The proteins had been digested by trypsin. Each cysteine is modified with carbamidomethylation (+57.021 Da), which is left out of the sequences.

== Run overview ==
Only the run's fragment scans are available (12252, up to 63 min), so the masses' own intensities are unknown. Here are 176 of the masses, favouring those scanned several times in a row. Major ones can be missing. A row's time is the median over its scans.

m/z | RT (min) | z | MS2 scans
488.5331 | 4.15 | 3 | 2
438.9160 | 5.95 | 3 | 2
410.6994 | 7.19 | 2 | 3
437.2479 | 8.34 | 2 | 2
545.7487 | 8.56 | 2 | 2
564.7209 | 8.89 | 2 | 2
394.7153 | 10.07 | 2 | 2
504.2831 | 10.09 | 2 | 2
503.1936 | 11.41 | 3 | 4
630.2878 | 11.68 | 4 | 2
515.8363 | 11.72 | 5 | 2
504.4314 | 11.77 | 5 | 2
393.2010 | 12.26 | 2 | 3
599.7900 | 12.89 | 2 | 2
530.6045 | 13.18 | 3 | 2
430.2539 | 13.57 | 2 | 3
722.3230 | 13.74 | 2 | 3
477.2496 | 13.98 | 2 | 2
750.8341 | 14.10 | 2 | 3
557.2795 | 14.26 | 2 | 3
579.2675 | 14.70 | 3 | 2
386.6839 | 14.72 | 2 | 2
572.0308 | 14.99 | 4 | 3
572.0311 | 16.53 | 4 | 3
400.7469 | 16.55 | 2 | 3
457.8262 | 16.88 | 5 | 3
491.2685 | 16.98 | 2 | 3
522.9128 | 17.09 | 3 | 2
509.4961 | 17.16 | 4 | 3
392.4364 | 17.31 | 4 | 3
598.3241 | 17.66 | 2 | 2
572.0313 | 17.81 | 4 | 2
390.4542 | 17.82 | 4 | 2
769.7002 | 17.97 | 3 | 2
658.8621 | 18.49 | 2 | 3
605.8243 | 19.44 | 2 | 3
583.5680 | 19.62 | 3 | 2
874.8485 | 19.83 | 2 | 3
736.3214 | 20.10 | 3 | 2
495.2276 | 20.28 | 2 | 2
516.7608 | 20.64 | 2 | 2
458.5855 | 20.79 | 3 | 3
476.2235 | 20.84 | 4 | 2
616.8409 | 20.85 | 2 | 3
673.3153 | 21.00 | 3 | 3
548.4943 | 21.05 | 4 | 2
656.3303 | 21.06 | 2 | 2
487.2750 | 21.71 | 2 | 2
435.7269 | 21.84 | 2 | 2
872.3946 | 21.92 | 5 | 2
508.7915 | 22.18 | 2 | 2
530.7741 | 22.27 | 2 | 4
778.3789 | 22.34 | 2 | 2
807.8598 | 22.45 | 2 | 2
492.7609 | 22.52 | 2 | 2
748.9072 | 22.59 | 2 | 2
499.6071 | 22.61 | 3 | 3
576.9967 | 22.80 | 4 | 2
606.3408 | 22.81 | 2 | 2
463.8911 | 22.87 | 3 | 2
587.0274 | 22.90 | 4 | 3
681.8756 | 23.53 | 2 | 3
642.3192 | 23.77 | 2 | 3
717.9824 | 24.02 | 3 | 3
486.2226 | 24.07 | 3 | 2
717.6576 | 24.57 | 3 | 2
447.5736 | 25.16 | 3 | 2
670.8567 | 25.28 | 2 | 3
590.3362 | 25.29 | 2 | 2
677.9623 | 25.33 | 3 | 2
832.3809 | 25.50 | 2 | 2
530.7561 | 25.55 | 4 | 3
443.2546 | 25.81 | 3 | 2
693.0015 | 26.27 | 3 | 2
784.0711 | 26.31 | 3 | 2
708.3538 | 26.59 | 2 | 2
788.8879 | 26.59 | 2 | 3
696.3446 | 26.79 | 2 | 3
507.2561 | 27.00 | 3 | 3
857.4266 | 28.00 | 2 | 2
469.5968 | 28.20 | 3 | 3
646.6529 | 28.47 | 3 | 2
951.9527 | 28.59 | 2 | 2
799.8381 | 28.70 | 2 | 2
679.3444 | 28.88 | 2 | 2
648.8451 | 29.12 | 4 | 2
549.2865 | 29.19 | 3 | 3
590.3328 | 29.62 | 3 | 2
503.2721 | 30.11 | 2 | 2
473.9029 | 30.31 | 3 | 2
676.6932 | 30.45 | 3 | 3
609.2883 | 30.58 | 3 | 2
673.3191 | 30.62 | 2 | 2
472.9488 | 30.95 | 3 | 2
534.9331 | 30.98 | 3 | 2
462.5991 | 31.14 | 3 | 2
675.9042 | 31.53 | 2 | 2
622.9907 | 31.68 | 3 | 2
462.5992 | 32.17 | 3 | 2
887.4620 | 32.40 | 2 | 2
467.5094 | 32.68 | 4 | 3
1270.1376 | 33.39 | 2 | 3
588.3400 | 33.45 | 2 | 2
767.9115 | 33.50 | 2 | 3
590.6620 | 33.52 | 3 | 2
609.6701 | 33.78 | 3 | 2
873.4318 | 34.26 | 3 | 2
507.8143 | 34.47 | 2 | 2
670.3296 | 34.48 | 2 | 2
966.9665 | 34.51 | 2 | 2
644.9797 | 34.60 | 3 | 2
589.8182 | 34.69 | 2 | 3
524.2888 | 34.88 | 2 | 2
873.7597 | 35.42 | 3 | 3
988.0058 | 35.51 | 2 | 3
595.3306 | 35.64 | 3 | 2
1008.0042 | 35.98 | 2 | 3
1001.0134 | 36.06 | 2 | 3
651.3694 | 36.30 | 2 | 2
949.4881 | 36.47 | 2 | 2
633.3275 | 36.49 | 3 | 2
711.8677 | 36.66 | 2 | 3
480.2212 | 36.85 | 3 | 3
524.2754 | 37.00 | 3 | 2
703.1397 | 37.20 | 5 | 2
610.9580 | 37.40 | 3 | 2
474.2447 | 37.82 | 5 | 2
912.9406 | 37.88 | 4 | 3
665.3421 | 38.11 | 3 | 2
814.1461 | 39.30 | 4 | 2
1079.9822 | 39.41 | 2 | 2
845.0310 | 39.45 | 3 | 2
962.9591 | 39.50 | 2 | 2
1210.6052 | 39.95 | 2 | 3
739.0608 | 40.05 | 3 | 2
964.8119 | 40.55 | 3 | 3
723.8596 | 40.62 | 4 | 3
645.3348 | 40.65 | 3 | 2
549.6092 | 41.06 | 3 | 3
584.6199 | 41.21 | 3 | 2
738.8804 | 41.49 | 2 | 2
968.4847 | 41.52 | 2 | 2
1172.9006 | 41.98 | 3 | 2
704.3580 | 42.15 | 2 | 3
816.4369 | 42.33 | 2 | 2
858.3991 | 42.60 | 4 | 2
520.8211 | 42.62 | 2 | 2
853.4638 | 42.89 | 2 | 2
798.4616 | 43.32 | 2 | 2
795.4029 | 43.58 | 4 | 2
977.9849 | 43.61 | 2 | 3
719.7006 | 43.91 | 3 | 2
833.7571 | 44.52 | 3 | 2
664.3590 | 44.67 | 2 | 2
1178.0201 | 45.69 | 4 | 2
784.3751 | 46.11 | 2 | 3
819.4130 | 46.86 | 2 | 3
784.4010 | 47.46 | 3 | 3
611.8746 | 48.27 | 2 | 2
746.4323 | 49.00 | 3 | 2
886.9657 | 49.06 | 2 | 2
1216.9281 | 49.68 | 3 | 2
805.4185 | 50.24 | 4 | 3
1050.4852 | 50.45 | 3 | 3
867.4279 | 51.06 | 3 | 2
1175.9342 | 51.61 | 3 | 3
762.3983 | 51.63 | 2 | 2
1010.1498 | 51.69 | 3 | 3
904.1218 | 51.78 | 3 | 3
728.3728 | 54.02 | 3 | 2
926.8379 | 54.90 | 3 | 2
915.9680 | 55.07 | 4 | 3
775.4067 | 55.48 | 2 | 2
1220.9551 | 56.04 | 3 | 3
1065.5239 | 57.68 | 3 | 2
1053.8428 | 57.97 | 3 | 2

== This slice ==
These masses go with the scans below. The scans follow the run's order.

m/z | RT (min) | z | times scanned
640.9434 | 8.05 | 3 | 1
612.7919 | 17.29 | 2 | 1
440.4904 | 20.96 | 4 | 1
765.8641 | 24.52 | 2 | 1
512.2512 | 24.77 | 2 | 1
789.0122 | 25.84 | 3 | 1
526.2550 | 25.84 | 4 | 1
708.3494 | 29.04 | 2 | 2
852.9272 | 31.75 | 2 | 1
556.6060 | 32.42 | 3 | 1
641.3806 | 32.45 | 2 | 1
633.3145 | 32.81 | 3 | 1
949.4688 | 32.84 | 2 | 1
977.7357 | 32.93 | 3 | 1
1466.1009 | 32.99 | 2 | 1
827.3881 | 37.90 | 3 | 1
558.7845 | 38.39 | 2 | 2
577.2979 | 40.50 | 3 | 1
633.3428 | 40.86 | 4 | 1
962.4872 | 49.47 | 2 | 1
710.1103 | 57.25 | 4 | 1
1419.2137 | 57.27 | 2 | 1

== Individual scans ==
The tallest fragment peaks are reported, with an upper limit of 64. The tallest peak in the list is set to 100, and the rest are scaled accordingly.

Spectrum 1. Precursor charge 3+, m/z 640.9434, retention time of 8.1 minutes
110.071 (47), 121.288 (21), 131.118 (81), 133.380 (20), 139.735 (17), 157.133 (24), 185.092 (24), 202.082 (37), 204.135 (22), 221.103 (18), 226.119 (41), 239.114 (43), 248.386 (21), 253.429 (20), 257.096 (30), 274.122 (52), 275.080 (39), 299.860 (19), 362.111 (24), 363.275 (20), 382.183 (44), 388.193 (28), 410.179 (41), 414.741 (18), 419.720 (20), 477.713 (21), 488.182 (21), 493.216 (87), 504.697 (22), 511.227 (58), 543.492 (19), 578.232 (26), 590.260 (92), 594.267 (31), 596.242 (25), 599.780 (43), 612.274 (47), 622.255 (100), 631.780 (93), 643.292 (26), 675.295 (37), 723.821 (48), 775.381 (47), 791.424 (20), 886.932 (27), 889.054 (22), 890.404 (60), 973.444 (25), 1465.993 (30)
Ranked matches:
  LCNSPSPQM(ox)N(deam)GKPCEGK, good, 90%
  LCNSPSP(ox)QMN(deam)GKPCEGK, speculative, 10%
Assigned peaks under the best match:
204.14  y2
274.12  b2
362.11  internal CNS
388.19  y7^2+
488.18  internal PQM(ox)N(deam)
590.26  y5
599.78  y11-CH4SO^2+
631.78  y11^2+
643.29  y12-CH4SO^2+
675.30  y12^2+
723.82  y13^2+
775.38  y7
890.40  y8
973.44  y9-CH4SO

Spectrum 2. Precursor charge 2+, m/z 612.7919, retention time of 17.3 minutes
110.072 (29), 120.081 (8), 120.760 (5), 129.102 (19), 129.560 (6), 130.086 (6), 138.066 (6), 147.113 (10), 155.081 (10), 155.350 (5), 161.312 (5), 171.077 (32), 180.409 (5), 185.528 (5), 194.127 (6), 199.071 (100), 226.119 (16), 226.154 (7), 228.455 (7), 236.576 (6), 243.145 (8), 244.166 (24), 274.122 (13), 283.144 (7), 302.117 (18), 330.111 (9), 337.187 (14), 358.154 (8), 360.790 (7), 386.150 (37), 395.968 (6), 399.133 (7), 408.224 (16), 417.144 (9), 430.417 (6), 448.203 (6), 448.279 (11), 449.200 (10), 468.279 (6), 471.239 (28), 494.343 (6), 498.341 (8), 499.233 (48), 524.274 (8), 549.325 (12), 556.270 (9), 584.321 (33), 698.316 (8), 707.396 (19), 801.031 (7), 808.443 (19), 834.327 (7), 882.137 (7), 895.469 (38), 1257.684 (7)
Ranked matches:
  (+26)-DGMSTSATTSLK, good, 85%
  anything else, speculative, 15%
Assigned peaks:
129.10  y1-H2O
130.09  y1-NH3
147.11  y1
171.08  a2
199.07  b2
302.12  a3
330.11  b3
399.13  b4-H2O
417.14  b4
448.28  y4
549.33  y5
707.40  y7
808.44  y8
895.47  y9

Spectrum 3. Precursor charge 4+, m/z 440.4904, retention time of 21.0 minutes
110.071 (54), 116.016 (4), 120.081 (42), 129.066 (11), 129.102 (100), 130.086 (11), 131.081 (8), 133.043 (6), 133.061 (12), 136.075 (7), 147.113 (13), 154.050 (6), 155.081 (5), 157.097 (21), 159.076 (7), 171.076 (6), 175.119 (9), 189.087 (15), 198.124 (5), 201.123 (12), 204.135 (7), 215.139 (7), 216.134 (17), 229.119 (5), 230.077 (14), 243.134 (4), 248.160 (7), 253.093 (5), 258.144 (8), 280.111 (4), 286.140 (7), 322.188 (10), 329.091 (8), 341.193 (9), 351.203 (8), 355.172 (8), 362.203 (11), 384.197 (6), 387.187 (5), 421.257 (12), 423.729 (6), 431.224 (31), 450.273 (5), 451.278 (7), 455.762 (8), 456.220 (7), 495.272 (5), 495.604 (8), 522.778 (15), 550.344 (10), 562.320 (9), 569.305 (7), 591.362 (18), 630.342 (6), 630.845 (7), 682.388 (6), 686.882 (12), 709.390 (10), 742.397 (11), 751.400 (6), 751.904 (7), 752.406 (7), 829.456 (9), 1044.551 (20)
Ranked matches:
  TGVELSKPTHFTVNTK, firm, 99%
Assigned peaks:
110.07  immonium H
120.08  immonium F
129.10  y1-H2O
130.09  y1-NH3
131.08  a2
147.11  y1
159.08  b2
248.16  y2
258.14  b3
286.14  internal GVE
362.20  y3
387.19  b4
423.73  y7^2+
522.78  y9^2+
562.32  y5
630.34  y11^2+
630.85  y11^2+ iso1
686.88  y12^2+
709.39  y6
742.40  y13-H2O^2+
751.40  y13^2+
751.90  y13^2+ iso1
752.41  y13^2+ iso2
829.46  y15^2+
1044.55  y9
Probable co-eluting peptide: SEDCFILDHGK, charge 3, m/z 440.87; its peaks: y2 204.14, y3 341.19, y4 456.22, y5 569.31, y6 682.39

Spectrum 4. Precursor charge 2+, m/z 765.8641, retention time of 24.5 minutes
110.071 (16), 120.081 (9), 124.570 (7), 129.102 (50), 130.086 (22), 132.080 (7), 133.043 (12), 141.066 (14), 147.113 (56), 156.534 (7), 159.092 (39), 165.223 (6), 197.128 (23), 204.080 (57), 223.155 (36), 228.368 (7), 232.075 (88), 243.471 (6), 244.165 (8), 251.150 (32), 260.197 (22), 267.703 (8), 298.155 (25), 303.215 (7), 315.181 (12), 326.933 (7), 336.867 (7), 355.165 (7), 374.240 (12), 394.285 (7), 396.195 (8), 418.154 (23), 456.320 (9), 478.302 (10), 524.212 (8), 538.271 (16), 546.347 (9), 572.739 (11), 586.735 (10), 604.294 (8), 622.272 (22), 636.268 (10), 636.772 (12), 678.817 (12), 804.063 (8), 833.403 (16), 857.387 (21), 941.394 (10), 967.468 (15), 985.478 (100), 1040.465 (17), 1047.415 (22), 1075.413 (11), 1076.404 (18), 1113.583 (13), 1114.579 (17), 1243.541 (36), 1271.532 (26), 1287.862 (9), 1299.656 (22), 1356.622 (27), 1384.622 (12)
Ranked matches: unknown

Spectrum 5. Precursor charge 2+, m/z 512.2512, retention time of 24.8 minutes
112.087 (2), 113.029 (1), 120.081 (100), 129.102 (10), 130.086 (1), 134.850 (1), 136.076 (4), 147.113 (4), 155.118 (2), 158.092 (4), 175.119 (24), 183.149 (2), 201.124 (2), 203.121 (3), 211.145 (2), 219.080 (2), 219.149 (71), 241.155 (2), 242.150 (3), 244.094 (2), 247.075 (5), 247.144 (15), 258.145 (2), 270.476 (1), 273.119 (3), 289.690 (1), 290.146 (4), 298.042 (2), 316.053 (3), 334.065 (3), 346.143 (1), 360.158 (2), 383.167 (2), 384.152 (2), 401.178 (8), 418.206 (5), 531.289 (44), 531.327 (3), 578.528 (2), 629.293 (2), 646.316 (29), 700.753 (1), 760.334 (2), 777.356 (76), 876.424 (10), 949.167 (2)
Ranked matches:
  FVMDIQDR, firm, 99%
Assigned peaks:
112.09  immonium R-NH3
120.08  immonium F
158.09  y1-NH3
175.12  y1
219.08  internal MD-CO
219.15  a2
242.15  internal IQ
244.09  internal QD
247.08  internal MD
247.14  b2
273.12  y2-NH3
290.15  y2
346.14  internal VMD
360.16  internal MDI
401.18  y3-NH3
418.21  y3
531.29  y4
629.29  y5-NH3
646.32  y5
760.33  y6-NH3
777.36  y6
876.42  y7

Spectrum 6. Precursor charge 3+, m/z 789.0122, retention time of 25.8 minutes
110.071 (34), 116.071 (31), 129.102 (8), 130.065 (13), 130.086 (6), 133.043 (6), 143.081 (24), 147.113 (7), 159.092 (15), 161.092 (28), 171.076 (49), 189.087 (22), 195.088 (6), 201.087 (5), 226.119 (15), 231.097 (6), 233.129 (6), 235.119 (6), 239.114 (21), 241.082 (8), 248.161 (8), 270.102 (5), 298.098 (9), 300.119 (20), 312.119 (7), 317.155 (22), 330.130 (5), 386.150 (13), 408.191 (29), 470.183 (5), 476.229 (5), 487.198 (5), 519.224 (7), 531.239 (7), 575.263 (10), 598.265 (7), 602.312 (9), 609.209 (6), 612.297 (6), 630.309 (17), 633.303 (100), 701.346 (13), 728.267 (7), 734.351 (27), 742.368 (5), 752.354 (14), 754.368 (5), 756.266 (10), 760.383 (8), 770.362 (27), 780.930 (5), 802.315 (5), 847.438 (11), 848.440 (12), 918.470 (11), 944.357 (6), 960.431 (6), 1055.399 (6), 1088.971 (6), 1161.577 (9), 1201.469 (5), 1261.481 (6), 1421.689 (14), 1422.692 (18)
Ranked matches:
  STEEAECHPYGWALTPQCTK, firm, 99%
Assigned peaks:
110.07  immonium H
116.07  y2-NH3^2+
129.10  y1-H2O
130.09  y1-NH3
133.04  immonium C(cam)
147.11  y1
159.09  immonium W
161.09  a2
171.08  b2-H2O
189.09  b2
201.09  internal EA
226.12  internal PQ
231.10  internal TE
235.12  internal HP
248.16  y2
270.10  internal CH-CO
298.10  internal CH
300.12  b3-H2O
312.12  internal EEA-H2O
317.16  y5^2+
330.13  internal EEA
386.15  internal PQC
408.19  y3
487.20  internal TPQC
519.22  y4-NH3
575.26  internal PYGWA
633.30  y5
734.35  y6
847.44  y7
848.44  y7 iso1
918.47  y8
1088.97  y18^2+
1161.58  y10
1261.48  b11
1421.69  y12
1422.69  y12 iso1

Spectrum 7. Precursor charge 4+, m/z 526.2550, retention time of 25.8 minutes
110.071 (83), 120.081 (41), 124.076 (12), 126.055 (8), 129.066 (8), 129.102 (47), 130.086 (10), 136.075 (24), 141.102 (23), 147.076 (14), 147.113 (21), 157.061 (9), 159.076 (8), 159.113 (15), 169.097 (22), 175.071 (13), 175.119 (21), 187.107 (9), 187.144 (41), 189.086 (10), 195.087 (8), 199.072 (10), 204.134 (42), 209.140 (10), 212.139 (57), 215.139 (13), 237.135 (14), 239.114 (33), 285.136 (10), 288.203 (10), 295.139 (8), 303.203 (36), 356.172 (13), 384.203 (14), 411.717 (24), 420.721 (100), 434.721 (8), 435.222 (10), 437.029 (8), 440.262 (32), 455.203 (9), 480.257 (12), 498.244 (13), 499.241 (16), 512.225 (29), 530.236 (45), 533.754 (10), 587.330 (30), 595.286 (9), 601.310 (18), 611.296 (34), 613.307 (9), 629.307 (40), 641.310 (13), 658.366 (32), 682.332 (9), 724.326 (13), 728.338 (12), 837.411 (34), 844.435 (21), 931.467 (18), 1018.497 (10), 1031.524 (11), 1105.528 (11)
Ranked matches: not identified

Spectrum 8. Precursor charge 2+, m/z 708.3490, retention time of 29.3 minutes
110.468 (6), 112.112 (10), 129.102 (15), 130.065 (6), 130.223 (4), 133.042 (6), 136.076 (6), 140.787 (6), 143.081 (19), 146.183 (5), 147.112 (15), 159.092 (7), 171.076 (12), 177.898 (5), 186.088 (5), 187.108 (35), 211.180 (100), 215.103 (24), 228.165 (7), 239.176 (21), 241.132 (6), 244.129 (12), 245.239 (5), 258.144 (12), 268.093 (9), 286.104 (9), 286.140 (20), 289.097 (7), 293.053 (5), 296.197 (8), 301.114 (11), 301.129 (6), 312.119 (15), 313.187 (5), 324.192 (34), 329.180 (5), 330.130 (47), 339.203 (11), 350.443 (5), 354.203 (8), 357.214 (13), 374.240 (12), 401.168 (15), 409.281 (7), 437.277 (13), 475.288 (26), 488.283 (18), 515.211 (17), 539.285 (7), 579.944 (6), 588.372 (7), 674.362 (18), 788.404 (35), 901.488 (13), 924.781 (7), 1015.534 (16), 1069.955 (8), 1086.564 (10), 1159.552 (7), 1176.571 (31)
Ranked matches:
  (+26)-TSDANINWNNLK, good, 90%
Assigned peaks:
129.10  y1-H2O
147.11  y1
159.09  immonium W
187.11  a2
215.10  b2
301.11  internal DAN
312.12  b3-H2O
330.13  b3
357.21  y3-NH3
374.24  y3
401.17  b4
488.28  y4
515.21  b5
674.36  y5
788.40  y6
901.49  y7
1015.53  y8
1086.56  y9

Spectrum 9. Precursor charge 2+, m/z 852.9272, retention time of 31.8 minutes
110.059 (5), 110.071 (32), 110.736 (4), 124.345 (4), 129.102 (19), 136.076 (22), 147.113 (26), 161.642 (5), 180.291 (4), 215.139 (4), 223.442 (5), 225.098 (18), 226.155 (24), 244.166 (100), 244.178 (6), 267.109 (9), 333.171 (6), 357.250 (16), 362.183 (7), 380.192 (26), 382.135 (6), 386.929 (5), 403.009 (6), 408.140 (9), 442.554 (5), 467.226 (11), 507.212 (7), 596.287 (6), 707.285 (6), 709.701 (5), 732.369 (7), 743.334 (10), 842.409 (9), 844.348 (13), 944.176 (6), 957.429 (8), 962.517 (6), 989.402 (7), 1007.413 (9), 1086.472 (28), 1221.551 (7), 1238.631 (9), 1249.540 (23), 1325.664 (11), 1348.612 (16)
Ranked matches:
  IEHSFEVDEYVLPK, firm, 99%
Assigned peaks:
110.07  immonium H
129.10  y1-H2O
136.08  immonium Y
147.11  y1
215.14  a2
225.10  internal HS
226.16  y2-H2O
244.17  y2
267.11  internal EH
357.25  y3
362.18  b3-H2O
380.19  b3
408.14  internal DEY
467.23  b4
507.21  internal VDEY
596.29  b5-H2O
743.33  b6
842.41  b7
957.43  b8
962.52  y8
1086.47  b9
1221.55  a10
1238.63  y10
1249.54  b10
1325.66  y11
1348.61  b11

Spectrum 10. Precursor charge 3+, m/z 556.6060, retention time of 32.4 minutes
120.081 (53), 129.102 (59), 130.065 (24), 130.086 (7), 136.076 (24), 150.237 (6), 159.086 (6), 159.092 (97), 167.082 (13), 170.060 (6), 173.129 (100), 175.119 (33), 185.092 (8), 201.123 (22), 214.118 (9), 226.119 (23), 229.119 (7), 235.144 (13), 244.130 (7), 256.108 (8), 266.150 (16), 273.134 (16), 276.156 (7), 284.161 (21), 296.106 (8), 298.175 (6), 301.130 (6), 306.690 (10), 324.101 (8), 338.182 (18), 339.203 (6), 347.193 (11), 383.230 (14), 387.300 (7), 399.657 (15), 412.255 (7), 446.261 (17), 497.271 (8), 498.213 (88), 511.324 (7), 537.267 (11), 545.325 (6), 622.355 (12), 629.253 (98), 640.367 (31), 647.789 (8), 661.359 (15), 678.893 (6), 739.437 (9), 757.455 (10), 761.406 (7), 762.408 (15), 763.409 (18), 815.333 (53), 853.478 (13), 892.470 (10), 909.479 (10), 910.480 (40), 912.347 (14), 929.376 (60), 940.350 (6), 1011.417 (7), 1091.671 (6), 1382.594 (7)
Ranked matches:
  LDKPSVVNWMCYR, firm, 99%
Assigned peaks:
136.08  immonium Y
159.09  immonium W
167.08  internal PS-H2O
175.12  y1
185.09  internal PS
201.12  a2
214.12  internal VN
229.12  b2
244.13  internal DK
266.15  internal PSV-H2O
273.13  internal NW-CO
284.16  internal PSV
296.11  internal CY-CO
301.13  internal NW
324.10  internal CY
338.18  y2
339.20  b3-H2O
383.23  internal PSVV
399.66  y5-NH3^2+
412.26  internal KPSV
497.27  internal PSVVN
498.21  y3
622.36  b6-H2O
629.25  y4
640.37  b6
647.79  y10-NH3^2+
739.44  b7
815.33  y5
853.48  b8
912.35  y6-NH3
929.38  y6
1011.42  y7-NH3

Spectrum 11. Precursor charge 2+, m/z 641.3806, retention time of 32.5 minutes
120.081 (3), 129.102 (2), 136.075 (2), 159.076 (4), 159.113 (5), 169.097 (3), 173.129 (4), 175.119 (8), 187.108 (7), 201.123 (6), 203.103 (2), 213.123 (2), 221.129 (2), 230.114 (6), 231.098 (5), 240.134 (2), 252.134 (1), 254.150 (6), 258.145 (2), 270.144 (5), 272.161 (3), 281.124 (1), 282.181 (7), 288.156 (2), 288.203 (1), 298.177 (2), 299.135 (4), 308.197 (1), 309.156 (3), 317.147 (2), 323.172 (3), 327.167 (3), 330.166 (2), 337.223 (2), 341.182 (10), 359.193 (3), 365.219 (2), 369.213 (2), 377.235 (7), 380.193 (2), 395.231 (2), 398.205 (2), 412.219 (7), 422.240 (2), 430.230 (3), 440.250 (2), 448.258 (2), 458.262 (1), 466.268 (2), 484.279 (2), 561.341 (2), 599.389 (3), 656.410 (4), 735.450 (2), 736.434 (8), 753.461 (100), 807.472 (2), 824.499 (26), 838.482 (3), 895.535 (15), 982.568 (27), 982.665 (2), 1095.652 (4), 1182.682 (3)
Ranked matches:
  VSLSAAPGPLTLR, firm, 99%
Assigned peaks:
159.08  internal SA
159.11  a2
169.10  b2-H2O
173.13  internal SL-CO
175.12  y1
187.11  b2
201.12  internal SL
230.11  internal SAA
240.13  internal AAP
252.13  internal PGP
254.15  internal LSA-H2O
270.14  internal SLS-H2O
272.16  internal LSA
282.18  b3-H2O
288.16  internal SLS
288.20  y2
323.17  internal APGP
327.17  internal SAAP
359.19  internal SLSA
365.22  internal PGPL
369.21  b4-H2O
377.24  y7^2+
440.25  b5-H2O
458.26  b5
466.27  internal PGPLT
599.39  y5
656.41  y6
735.45  y7-H2O
736.43  y7-NH3
753.46  y7
807.47  y8-NH3
824.50  y8
895.54  y9
982.57  y10
1095.65  y11
1182.68  y12

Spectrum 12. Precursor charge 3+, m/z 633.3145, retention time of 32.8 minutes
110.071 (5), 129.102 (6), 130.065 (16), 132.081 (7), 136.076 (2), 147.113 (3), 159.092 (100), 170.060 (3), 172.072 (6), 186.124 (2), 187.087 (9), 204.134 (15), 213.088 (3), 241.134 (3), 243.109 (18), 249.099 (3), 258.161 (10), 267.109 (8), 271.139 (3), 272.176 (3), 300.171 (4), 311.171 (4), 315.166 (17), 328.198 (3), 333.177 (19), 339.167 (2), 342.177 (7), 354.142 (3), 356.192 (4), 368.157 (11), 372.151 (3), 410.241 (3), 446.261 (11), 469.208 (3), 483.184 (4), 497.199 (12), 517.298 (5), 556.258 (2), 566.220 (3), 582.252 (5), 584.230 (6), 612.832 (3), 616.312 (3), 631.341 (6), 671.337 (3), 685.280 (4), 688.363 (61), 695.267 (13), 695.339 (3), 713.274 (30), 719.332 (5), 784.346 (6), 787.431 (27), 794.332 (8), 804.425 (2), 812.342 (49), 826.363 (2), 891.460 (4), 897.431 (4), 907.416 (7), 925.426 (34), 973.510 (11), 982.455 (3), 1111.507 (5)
Ranked matches:
  TEHESEVLWVGNAIEGK, firm, 99%
Assigned peaks:
110.07  immonium H
129.10  y1-H2O
147.11  y1
159.09  immonium W
172.07  internal GN
186.12  y2-H2O
204.13  y2
213.09  b2-H2O
243.11  internal GNA
249.10  internal EH-H2O
267.11  internal EH
271.14  internal VGN
272.18  internal LW-CO
300.17  internal LW
315.17  y3-H2O
333.18  y3
342.18  internal VGNA
354.14  internal HES
356.19  internal GNAI
368.16  b3
446.26  y4
483.18  internal EHES
497.20  b4
517.30  y5
556.26  b9^2+
566.22  b5-H2O
584.23  b5
631.34  y6
671.34  y7-NH3
685.28  a6
688.36  y7
695.27  b6-H2O
713.27  b6
784.35  a7
787.43  y8
794.33  b7-H2O
812.34  b7
897.43  a8
907.42  b8-H2O
925.43  b8
973.51  y9
1111.51  b9

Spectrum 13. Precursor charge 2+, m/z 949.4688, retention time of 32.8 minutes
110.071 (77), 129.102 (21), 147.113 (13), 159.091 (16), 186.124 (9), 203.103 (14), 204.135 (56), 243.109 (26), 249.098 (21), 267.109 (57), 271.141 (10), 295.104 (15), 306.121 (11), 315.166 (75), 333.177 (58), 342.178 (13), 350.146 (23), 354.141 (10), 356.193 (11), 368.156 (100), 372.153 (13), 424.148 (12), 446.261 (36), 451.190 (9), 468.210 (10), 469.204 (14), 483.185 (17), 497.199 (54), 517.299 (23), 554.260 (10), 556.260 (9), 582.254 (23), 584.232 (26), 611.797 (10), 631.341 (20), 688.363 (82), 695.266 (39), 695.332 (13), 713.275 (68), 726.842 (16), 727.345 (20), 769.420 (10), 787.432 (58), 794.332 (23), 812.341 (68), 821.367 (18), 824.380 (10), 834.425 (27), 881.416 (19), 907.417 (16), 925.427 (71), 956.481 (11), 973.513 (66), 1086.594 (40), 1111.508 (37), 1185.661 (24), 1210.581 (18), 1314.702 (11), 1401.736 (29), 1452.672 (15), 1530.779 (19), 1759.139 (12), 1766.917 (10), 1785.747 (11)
The same neutral mass as scan 12, in a different charge state and at about the same time. The peaks in common include scan 12's y2, y3, y4, y5, y6, y7, y8 and y9.
Ranked matches:
  TEHESEVLWVGNAIEGK, firm, 99%
Assigned peaks:
110.07  immonium H
129.10  y1-H2O
147.11  y1
159.09  immonium W
186.12  y2-H2O
203.10  a2
204.14  y2
243.11  internal GNA
249.10  internal EH-H2O
267.11  internal EH
271.14  internal VGN
315.17  y3-H2O
333.18  y3
342.18  internal VGNA
350.15  b3-H2O
354.14  internal HES
356.19  internal GNAI
368.16  b3
446.26  y4
469.20  a4
483.19  internal EHES
497.20  b4
517.30  y5
556.26  b9^2+
584.23  b5
631.34  y6
688.36  y7
695.27  b6-H2O
713.28  b6
726.84  b13^2+
727.35  b13^2+ iso1
769.42  y8-H2O
787.43  y8
794.33  b7-H2O
812.34  b7
834.43  y15^2+
907.42  b8-H2O
925.43  b8
956.48  y9-NH3
973.51  y9
1086.59  y10
1111.51  b9
1185.66  y11
1210.58  b10
1314.70  y12
1401.74  y13
1452.67  b13
1530.78  y14

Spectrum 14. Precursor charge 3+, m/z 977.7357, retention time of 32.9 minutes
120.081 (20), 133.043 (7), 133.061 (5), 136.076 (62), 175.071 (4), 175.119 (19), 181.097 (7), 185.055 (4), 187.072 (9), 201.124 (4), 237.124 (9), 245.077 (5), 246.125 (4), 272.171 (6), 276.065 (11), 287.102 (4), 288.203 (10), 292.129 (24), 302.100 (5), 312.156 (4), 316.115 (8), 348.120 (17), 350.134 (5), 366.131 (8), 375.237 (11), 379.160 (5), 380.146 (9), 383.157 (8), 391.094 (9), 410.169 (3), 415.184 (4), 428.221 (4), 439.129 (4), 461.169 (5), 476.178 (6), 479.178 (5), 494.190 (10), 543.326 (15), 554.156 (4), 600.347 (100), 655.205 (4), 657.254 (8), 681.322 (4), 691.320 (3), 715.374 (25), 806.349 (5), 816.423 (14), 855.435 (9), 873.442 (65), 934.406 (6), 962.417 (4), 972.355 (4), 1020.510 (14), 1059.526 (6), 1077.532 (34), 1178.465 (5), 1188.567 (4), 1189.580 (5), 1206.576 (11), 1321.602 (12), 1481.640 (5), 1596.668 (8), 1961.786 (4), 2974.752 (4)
Ranked matches:
  DSYQYGEEVTYDCDEGFGTDGPASIR, firm, 99%
Assigned peaks:
120.08  immonium F
133.04  immonium C(cam)
136.08  immonium Y
175.07  a2
175.12  y1
185.06  b2-H2O
187.07  internal GE
201.12  internal VT
245.08  internal DE
276.07  internal DC
288.20  y2
292.13  internal YQ
302.10  internal DEG
316.12  internal GEE
348.12  b3-H2O
350.13  internal YGE
366.13  b3
375.24  y3
379.16  internal SYQ
380.15  internal TYD
391.09  internal DCD
415.18  internal GEEV
428.22  y9-H2O^2+
439.13  internal YDC
476.18  b4-H2O
479.18  internal YGEE
494.19  b4
543.33  y5
554.16  internal YDCD
600.35  y6
657.25  b5
715.37  y7
816.42  y8
855.44  y9-H2O
873.44  y9
972.36  b8
1020.51  y10
1059.53  y11-H2O
1077.53  y11
1188.57  y12-H2O
1189.58  y12-H2O iso1
1206.58  y12
1321.60  y13
1481.64  y14
1596.67  y15

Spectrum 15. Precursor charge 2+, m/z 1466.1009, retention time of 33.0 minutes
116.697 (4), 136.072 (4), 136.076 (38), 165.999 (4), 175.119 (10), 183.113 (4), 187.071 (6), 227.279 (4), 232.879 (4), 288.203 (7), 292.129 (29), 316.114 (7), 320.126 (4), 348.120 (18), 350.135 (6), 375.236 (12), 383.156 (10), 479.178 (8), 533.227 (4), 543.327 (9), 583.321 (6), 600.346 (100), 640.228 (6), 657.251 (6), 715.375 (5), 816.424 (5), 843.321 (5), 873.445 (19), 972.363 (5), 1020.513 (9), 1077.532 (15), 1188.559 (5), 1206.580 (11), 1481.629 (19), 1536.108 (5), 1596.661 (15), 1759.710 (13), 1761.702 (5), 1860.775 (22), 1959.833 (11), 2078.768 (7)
The same neutral mass as scan 14, in a different charge state and at about the same time. Recurring here: scan 14's y7, y8, y9, y10, y11, y12, y14 and y15.
Ranked matches:
  DSYQYGEEVTYDCDEGFGTDGPASIR, firm, 99%
Assigned peaks:
136.08  immonium Y
175.12  y1
187.07  internal GE
288.20  y2
292.13  internal YQ
316.11  internal GEE
348.12  b3-H2O
350.14  internal YGE
375.24  y3
479.18  internal YGEE
543.33  y5
583.32  y6-NH3
600.35  y6
640.23  b5-NH3
657.25  b5
715.38  y7
816.42  y8
843.32  b7
873.45  y9
972.36  b8
1020.51  y10
1077.53  y11
1188.56  y12-H2O
1206.58  y12
1481.63  y14
1596.66  y15
1759.71  y16
1860.78  y17
1959.83  y18

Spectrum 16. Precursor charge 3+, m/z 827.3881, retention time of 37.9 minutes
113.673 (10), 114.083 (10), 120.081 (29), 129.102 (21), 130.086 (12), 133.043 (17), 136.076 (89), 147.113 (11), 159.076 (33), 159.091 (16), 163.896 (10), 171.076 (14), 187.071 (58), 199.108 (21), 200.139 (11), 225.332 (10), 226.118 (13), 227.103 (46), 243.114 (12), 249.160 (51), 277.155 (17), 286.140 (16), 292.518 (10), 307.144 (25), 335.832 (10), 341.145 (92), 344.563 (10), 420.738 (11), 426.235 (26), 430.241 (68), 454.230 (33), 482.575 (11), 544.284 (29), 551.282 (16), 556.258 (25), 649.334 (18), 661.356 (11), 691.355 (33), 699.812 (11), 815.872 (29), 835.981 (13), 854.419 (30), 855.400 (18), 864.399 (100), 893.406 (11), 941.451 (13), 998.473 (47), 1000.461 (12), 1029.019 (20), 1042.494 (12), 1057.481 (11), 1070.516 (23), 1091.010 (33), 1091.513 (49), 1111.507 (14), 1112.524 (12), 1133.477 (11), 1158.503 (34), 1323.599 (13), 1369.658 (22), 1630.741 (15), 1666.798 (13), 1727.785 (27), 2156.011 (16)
Ranked matches:
  DAIPENLPPLTADFAEDKDVCK + a sodium ion in place of a proton (+21.982 Da) (site open), tentative, 40%
  anything else, tentative, 60%
Assigned peaks:
120.08  immonium F
129.10  y1-H2O
130.09  y1-NH3
133.04  immonium C(cam)
147.11  y1
159.08  a2
187.07  b2
307.14  y2
341.15  internal PEN
454.23  internal IPEN
551.28  internal PENLP
556.26  y9^2+
649.33  y5
815.87  y14^2+
855.40  y15-H2O^2+
864.40  y15^2+
893.41  y7
1042.49  y18^2+
1091.01  y19^2+
1091.51  y19^2+ iso1
1111.51  y9
1369.66  b13
1630.74  y14
1727.79  y15
2156.01  b20-H2O

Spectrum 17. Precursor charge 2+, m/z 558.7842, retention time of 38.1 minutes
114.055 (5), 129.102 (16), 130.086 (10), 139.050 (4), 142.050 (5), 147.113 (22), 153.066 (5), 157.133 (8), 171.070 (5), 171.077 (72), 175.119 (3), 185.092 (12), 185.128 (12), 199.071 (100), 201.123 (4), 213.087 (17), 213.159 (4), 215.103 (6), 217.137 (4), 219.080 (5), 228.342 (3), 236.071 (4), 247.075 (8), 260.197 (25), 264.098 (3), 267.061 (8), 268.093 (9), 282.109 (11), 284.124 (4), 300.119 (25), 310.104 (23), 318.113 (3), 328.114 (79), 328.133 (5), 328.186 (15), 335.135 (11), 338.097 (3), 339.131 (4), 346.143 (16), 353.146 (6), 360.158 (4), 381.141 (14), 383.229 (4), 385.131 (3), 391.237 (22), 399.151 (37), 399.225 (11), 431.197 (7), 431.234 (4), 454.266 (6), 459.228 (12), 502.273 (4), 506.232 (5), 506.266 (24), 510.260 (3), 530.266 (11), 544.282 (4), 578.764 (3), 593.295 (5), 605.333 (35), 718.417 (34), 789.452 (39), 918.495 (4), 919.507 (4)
Ranked matches:
  (+26)-DGEALVDMLK, good, 85%
  anything else, speculative, 15%
Assigned peaks:
114.06  a1
129.10  y1-H2O
130.09  y1-NH3
142.05  b1
147.11  y1
157.13  internal AL-CO
171.08  a2
185.13  internal AL
199.07  b2
213.16  internal LV
215.10  internal VD
219.08  internal DM-CO
247.08  internal DM
260.20  y2
300.12  a3
310.10  b3-H2O
328.11  b3
328.19  internal LVD
346.14  internal VDM
360.16  internal DML
381.14  b4-H2O
391.24  y3
399.15  b4
399.23  internal ALVD
459.23  internal LVDM
506.27  y4
593.30  b6-H2O
605.33  y5
718.42  y6
789.45  y7
918.50  y8
919.51  y8 iso1

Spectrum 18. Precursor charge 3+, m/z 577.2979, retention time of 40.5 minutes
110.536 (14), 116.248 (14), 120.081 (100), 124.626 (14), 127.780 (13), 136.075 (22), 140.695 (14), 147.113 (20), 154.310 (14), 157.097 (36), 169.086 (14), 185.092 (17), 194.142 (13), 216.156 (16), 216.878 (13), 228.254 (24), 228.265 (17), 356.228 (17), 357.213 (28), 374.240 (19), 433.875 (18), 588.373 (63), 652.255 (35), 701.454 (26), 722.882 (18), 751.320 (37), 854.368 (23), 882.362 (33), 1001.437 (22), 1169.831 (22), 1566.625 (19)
Ranked matches:
  SPTSQEVMFLTIQVK + a sodium ion in place of a proton (+21.982 Da) (site open), good, 90%
Assigned peaks:
120.08  immonium F
147.11  y1
157.10  a2
185.09  b2
356.23  y3-H2O
357.21  y3-NH3
374.24  y3
588.37  y5
652.26  b6
701.45  y6
722.88  y12^2+
751.32  b7
854.37  a8
882.36  b8

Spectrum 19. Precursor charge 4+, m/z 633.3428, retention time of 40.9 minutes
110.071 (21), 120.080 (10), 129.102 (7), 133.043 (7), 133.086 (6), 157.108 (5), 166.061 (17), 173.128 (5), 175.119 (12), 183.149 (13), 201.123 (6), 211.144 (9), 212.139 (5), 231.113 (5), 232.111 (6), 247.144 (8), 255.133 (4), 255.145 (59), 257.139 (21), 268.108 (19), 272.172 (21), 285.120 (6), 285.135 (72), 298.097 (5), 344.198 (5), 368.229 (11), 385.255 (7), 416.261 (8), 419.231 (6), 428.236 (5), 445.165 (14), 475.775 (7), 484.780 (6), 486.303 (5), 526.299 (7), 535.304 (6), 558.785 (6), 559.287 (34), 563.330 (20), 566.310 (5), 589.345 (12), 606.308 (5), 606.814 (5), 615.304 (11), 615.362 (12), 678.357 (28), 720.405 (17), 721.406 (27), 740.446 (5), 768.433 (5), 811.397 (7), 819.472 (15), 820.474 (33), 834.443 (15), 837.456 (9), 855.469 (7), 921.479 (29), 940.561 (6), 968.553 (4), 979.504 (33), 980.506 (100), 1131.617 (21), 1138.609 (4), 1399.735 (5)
Ranked matches:
  VLRPGSSASLTCVAPLSGVDFQLR, good, 90%
Assigned peaks:
120.08  immonium F
133.04  immonium C(cam)
157.11  y1-H2O
175.12  y1
416.26  y3
419.23  b9-H2O^2+
428.24  b9^2+
475.78  b10-H2O^2+
484.78  b10^2+
526.30  b11-H2O^2+
535.30  b11^2+
563.33  y4
566.31  y10^2+
606.31  b12-H2O^2+
606.81  b12-H2O^2+ iso1
678.36  y5
740.45  a8
768.43  b8
834.44  y7
837.46  b9-H2O
855.47  b9
921.48  y8
940.56  a10
968.55  b10
1131.62  y10
1399.74  b14

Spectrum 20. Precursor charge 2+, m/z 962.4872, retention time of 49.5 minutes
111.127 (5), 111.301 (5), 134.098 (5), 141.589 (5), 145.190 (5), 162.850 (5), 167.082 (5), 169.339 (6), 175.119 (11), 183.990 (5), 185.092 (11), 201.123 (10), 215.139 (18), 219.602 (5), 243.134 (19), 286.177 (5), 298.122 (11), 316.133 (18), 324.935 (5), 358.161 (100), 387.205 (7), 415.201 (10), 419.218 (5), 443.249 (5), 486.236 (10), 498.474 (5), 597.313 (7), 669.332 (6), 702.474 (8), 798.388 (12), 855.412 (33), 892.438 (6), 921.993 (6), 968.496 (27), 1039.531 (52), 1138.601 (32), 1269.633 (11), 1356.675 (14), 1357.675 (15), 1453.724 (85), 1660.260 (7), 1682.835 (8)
Ranked matches:
  IEDLPSMVALGNSFFQR, firm, 99%
Assigned peaks:
167.08  internal PS-H2O
175.12  y1
185.09  internal PS
215.14  a2
243.13  b2
298.12  internal PSM-H2O
316.13  internal PSM
358.16  b3
415.20  internal PSMV
486.24  internal PSMVA
597.31  y4
798.39  y6
855.41  y7
968.50  y8
1039.53  y9
1138.60  y10
1269.63  y11
1356.68  y12
1357.68  y12 iso1
1453.72  y13

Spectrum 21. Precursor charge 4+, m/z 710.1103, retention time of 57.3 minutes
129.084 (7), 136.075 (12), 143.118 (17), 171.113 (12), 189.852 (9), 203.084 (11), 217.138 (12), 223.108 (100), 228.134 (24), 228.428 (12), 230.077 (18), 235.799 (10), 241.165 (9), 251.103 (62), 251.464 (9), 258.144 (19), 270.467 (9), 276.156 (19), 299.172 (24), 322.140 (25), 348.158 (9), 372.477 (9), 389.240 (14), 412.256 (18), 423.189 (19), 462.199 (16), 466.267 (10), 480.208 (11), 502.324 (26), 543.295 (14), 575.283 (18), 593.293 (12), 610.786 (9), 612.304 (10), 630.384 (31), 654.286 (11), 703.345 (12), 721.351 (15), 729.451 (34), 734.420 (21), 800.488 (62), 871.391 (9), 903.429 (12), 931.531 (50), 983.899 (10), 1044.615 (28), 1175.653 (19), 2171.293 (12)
Ranked matches:
  SYATGIQAQGGTNINDAMLMAVQLLEK, firm, 99%
Assigned peaks:
136.08  immonium Y
143.12  internal GI-CO
171.11  internal GI
203.08  internal AM
223.11  a2
228.13  internal NI
230.08  internal ND
251.10  b2
258.14  y2-H2O
276.16  y2
299.17  internal GIQ
322.14  b3
389.24  y3
412.26  internal AVQL
423.19  b4
462.20  b5-H2O
466.27  y8^2+
480.21  b5
502.32  y4
575.28  b6-H2O
593.29  b6
630.38  y5
703.35  b7-H2O
721.35  b7
729.45  y6
800.49  y7
903.43  b9-NH3
931.53  y8
1044.62  y9
1175.65  y10

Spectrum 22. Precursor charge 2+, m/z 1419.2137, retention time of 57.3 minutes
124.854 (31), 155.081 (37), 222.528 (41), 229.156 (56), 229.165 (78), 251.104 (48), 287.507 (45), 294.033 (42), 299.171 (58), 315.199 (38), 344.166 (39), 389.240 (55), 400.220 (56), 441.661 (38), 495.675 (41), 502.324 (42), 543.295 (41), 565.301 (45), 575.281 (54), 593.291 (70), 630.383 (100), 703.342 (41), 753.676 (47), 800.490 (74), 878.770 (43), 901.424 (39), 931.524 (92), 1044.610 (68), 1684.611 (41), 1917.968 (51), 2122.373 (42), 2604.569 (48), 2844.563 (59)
Same neutral mass as scan 21, at another charge and at about the same time. Recurring here: scan 21's b2, b6, y3, y4, y5, y7, y8 and y9.
Ranked matches:
  SYATGIQAQGGTNINDAMLMAVQLLEK, good, 90%
Assigned peaks:
251.10  b2
299.17  internal GIQ
389.24  y3
400.22  internal TGIQ
502.32  y4
565.30  a6
575.28  b6-H2O
593.29  b6
630.38  y5
703.34  b7-H2O
800.49  y7
931.52  y8
1044.61  y9
1917.97  y18

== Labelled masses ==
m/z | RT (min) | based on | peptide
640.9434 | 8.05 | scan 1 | LCNSPSPQM(ox)N(deam)GKPCEGK (site uncertain)
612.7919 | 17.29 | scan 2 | (+26)-DGMSTSATTSLK
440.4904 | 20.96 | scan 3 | TGVELSKPTHFTVNTK
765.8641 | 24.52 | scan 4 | unassigned
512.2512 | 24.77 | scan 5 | FVMDIQDR
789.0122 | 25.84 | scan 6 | STEEAECHPYGWALTPQCTK
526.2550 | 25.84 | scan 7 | unassigned
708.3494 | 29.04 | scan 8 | (+26)-TSDANINWNNLK
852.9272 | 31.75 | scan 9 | IEHSFEVDEYVLPK
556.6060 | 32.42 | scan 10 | LDKPSVVNWMCYR
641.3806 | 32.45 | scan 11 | VSLSAAPGPLTLR
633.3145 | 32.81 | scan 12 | TEHESEVLWVGNAIEGK
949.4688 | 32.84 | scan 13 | TEHESEVLWVGNAIEGK
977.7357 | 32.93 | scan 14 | DSYQYGEEVTYDCDEGFGTDGPASIR
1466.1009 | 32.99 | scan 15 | DSYQYGEEVTYDCDEGFGTDGPASIR
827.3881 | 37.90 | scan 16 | DAIPENLPPLTADFAEDKDVCK plus a sodium ion in place of a proton (+21.982 Da), site not determined (only a guess)
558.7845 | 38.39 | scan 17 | (+26)-DGEALVDMLK
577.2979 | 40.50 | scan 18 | SPTSQEVMFLTIQVK with a sodium ion in place of a proton (+21.982 Da); the site is not settled
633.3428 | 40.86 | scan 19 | VLRPGSSASLTCVAPLSGVDFQLR
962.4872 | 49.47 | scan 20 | IEDLPSMVALGNSFFQR
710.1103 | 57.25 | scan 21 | SYATGIQAQGGTNINDAMLMAVQLLEK
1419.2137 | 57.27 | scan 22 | SYATGIQAQGGTNINDAMLMAVQLLEK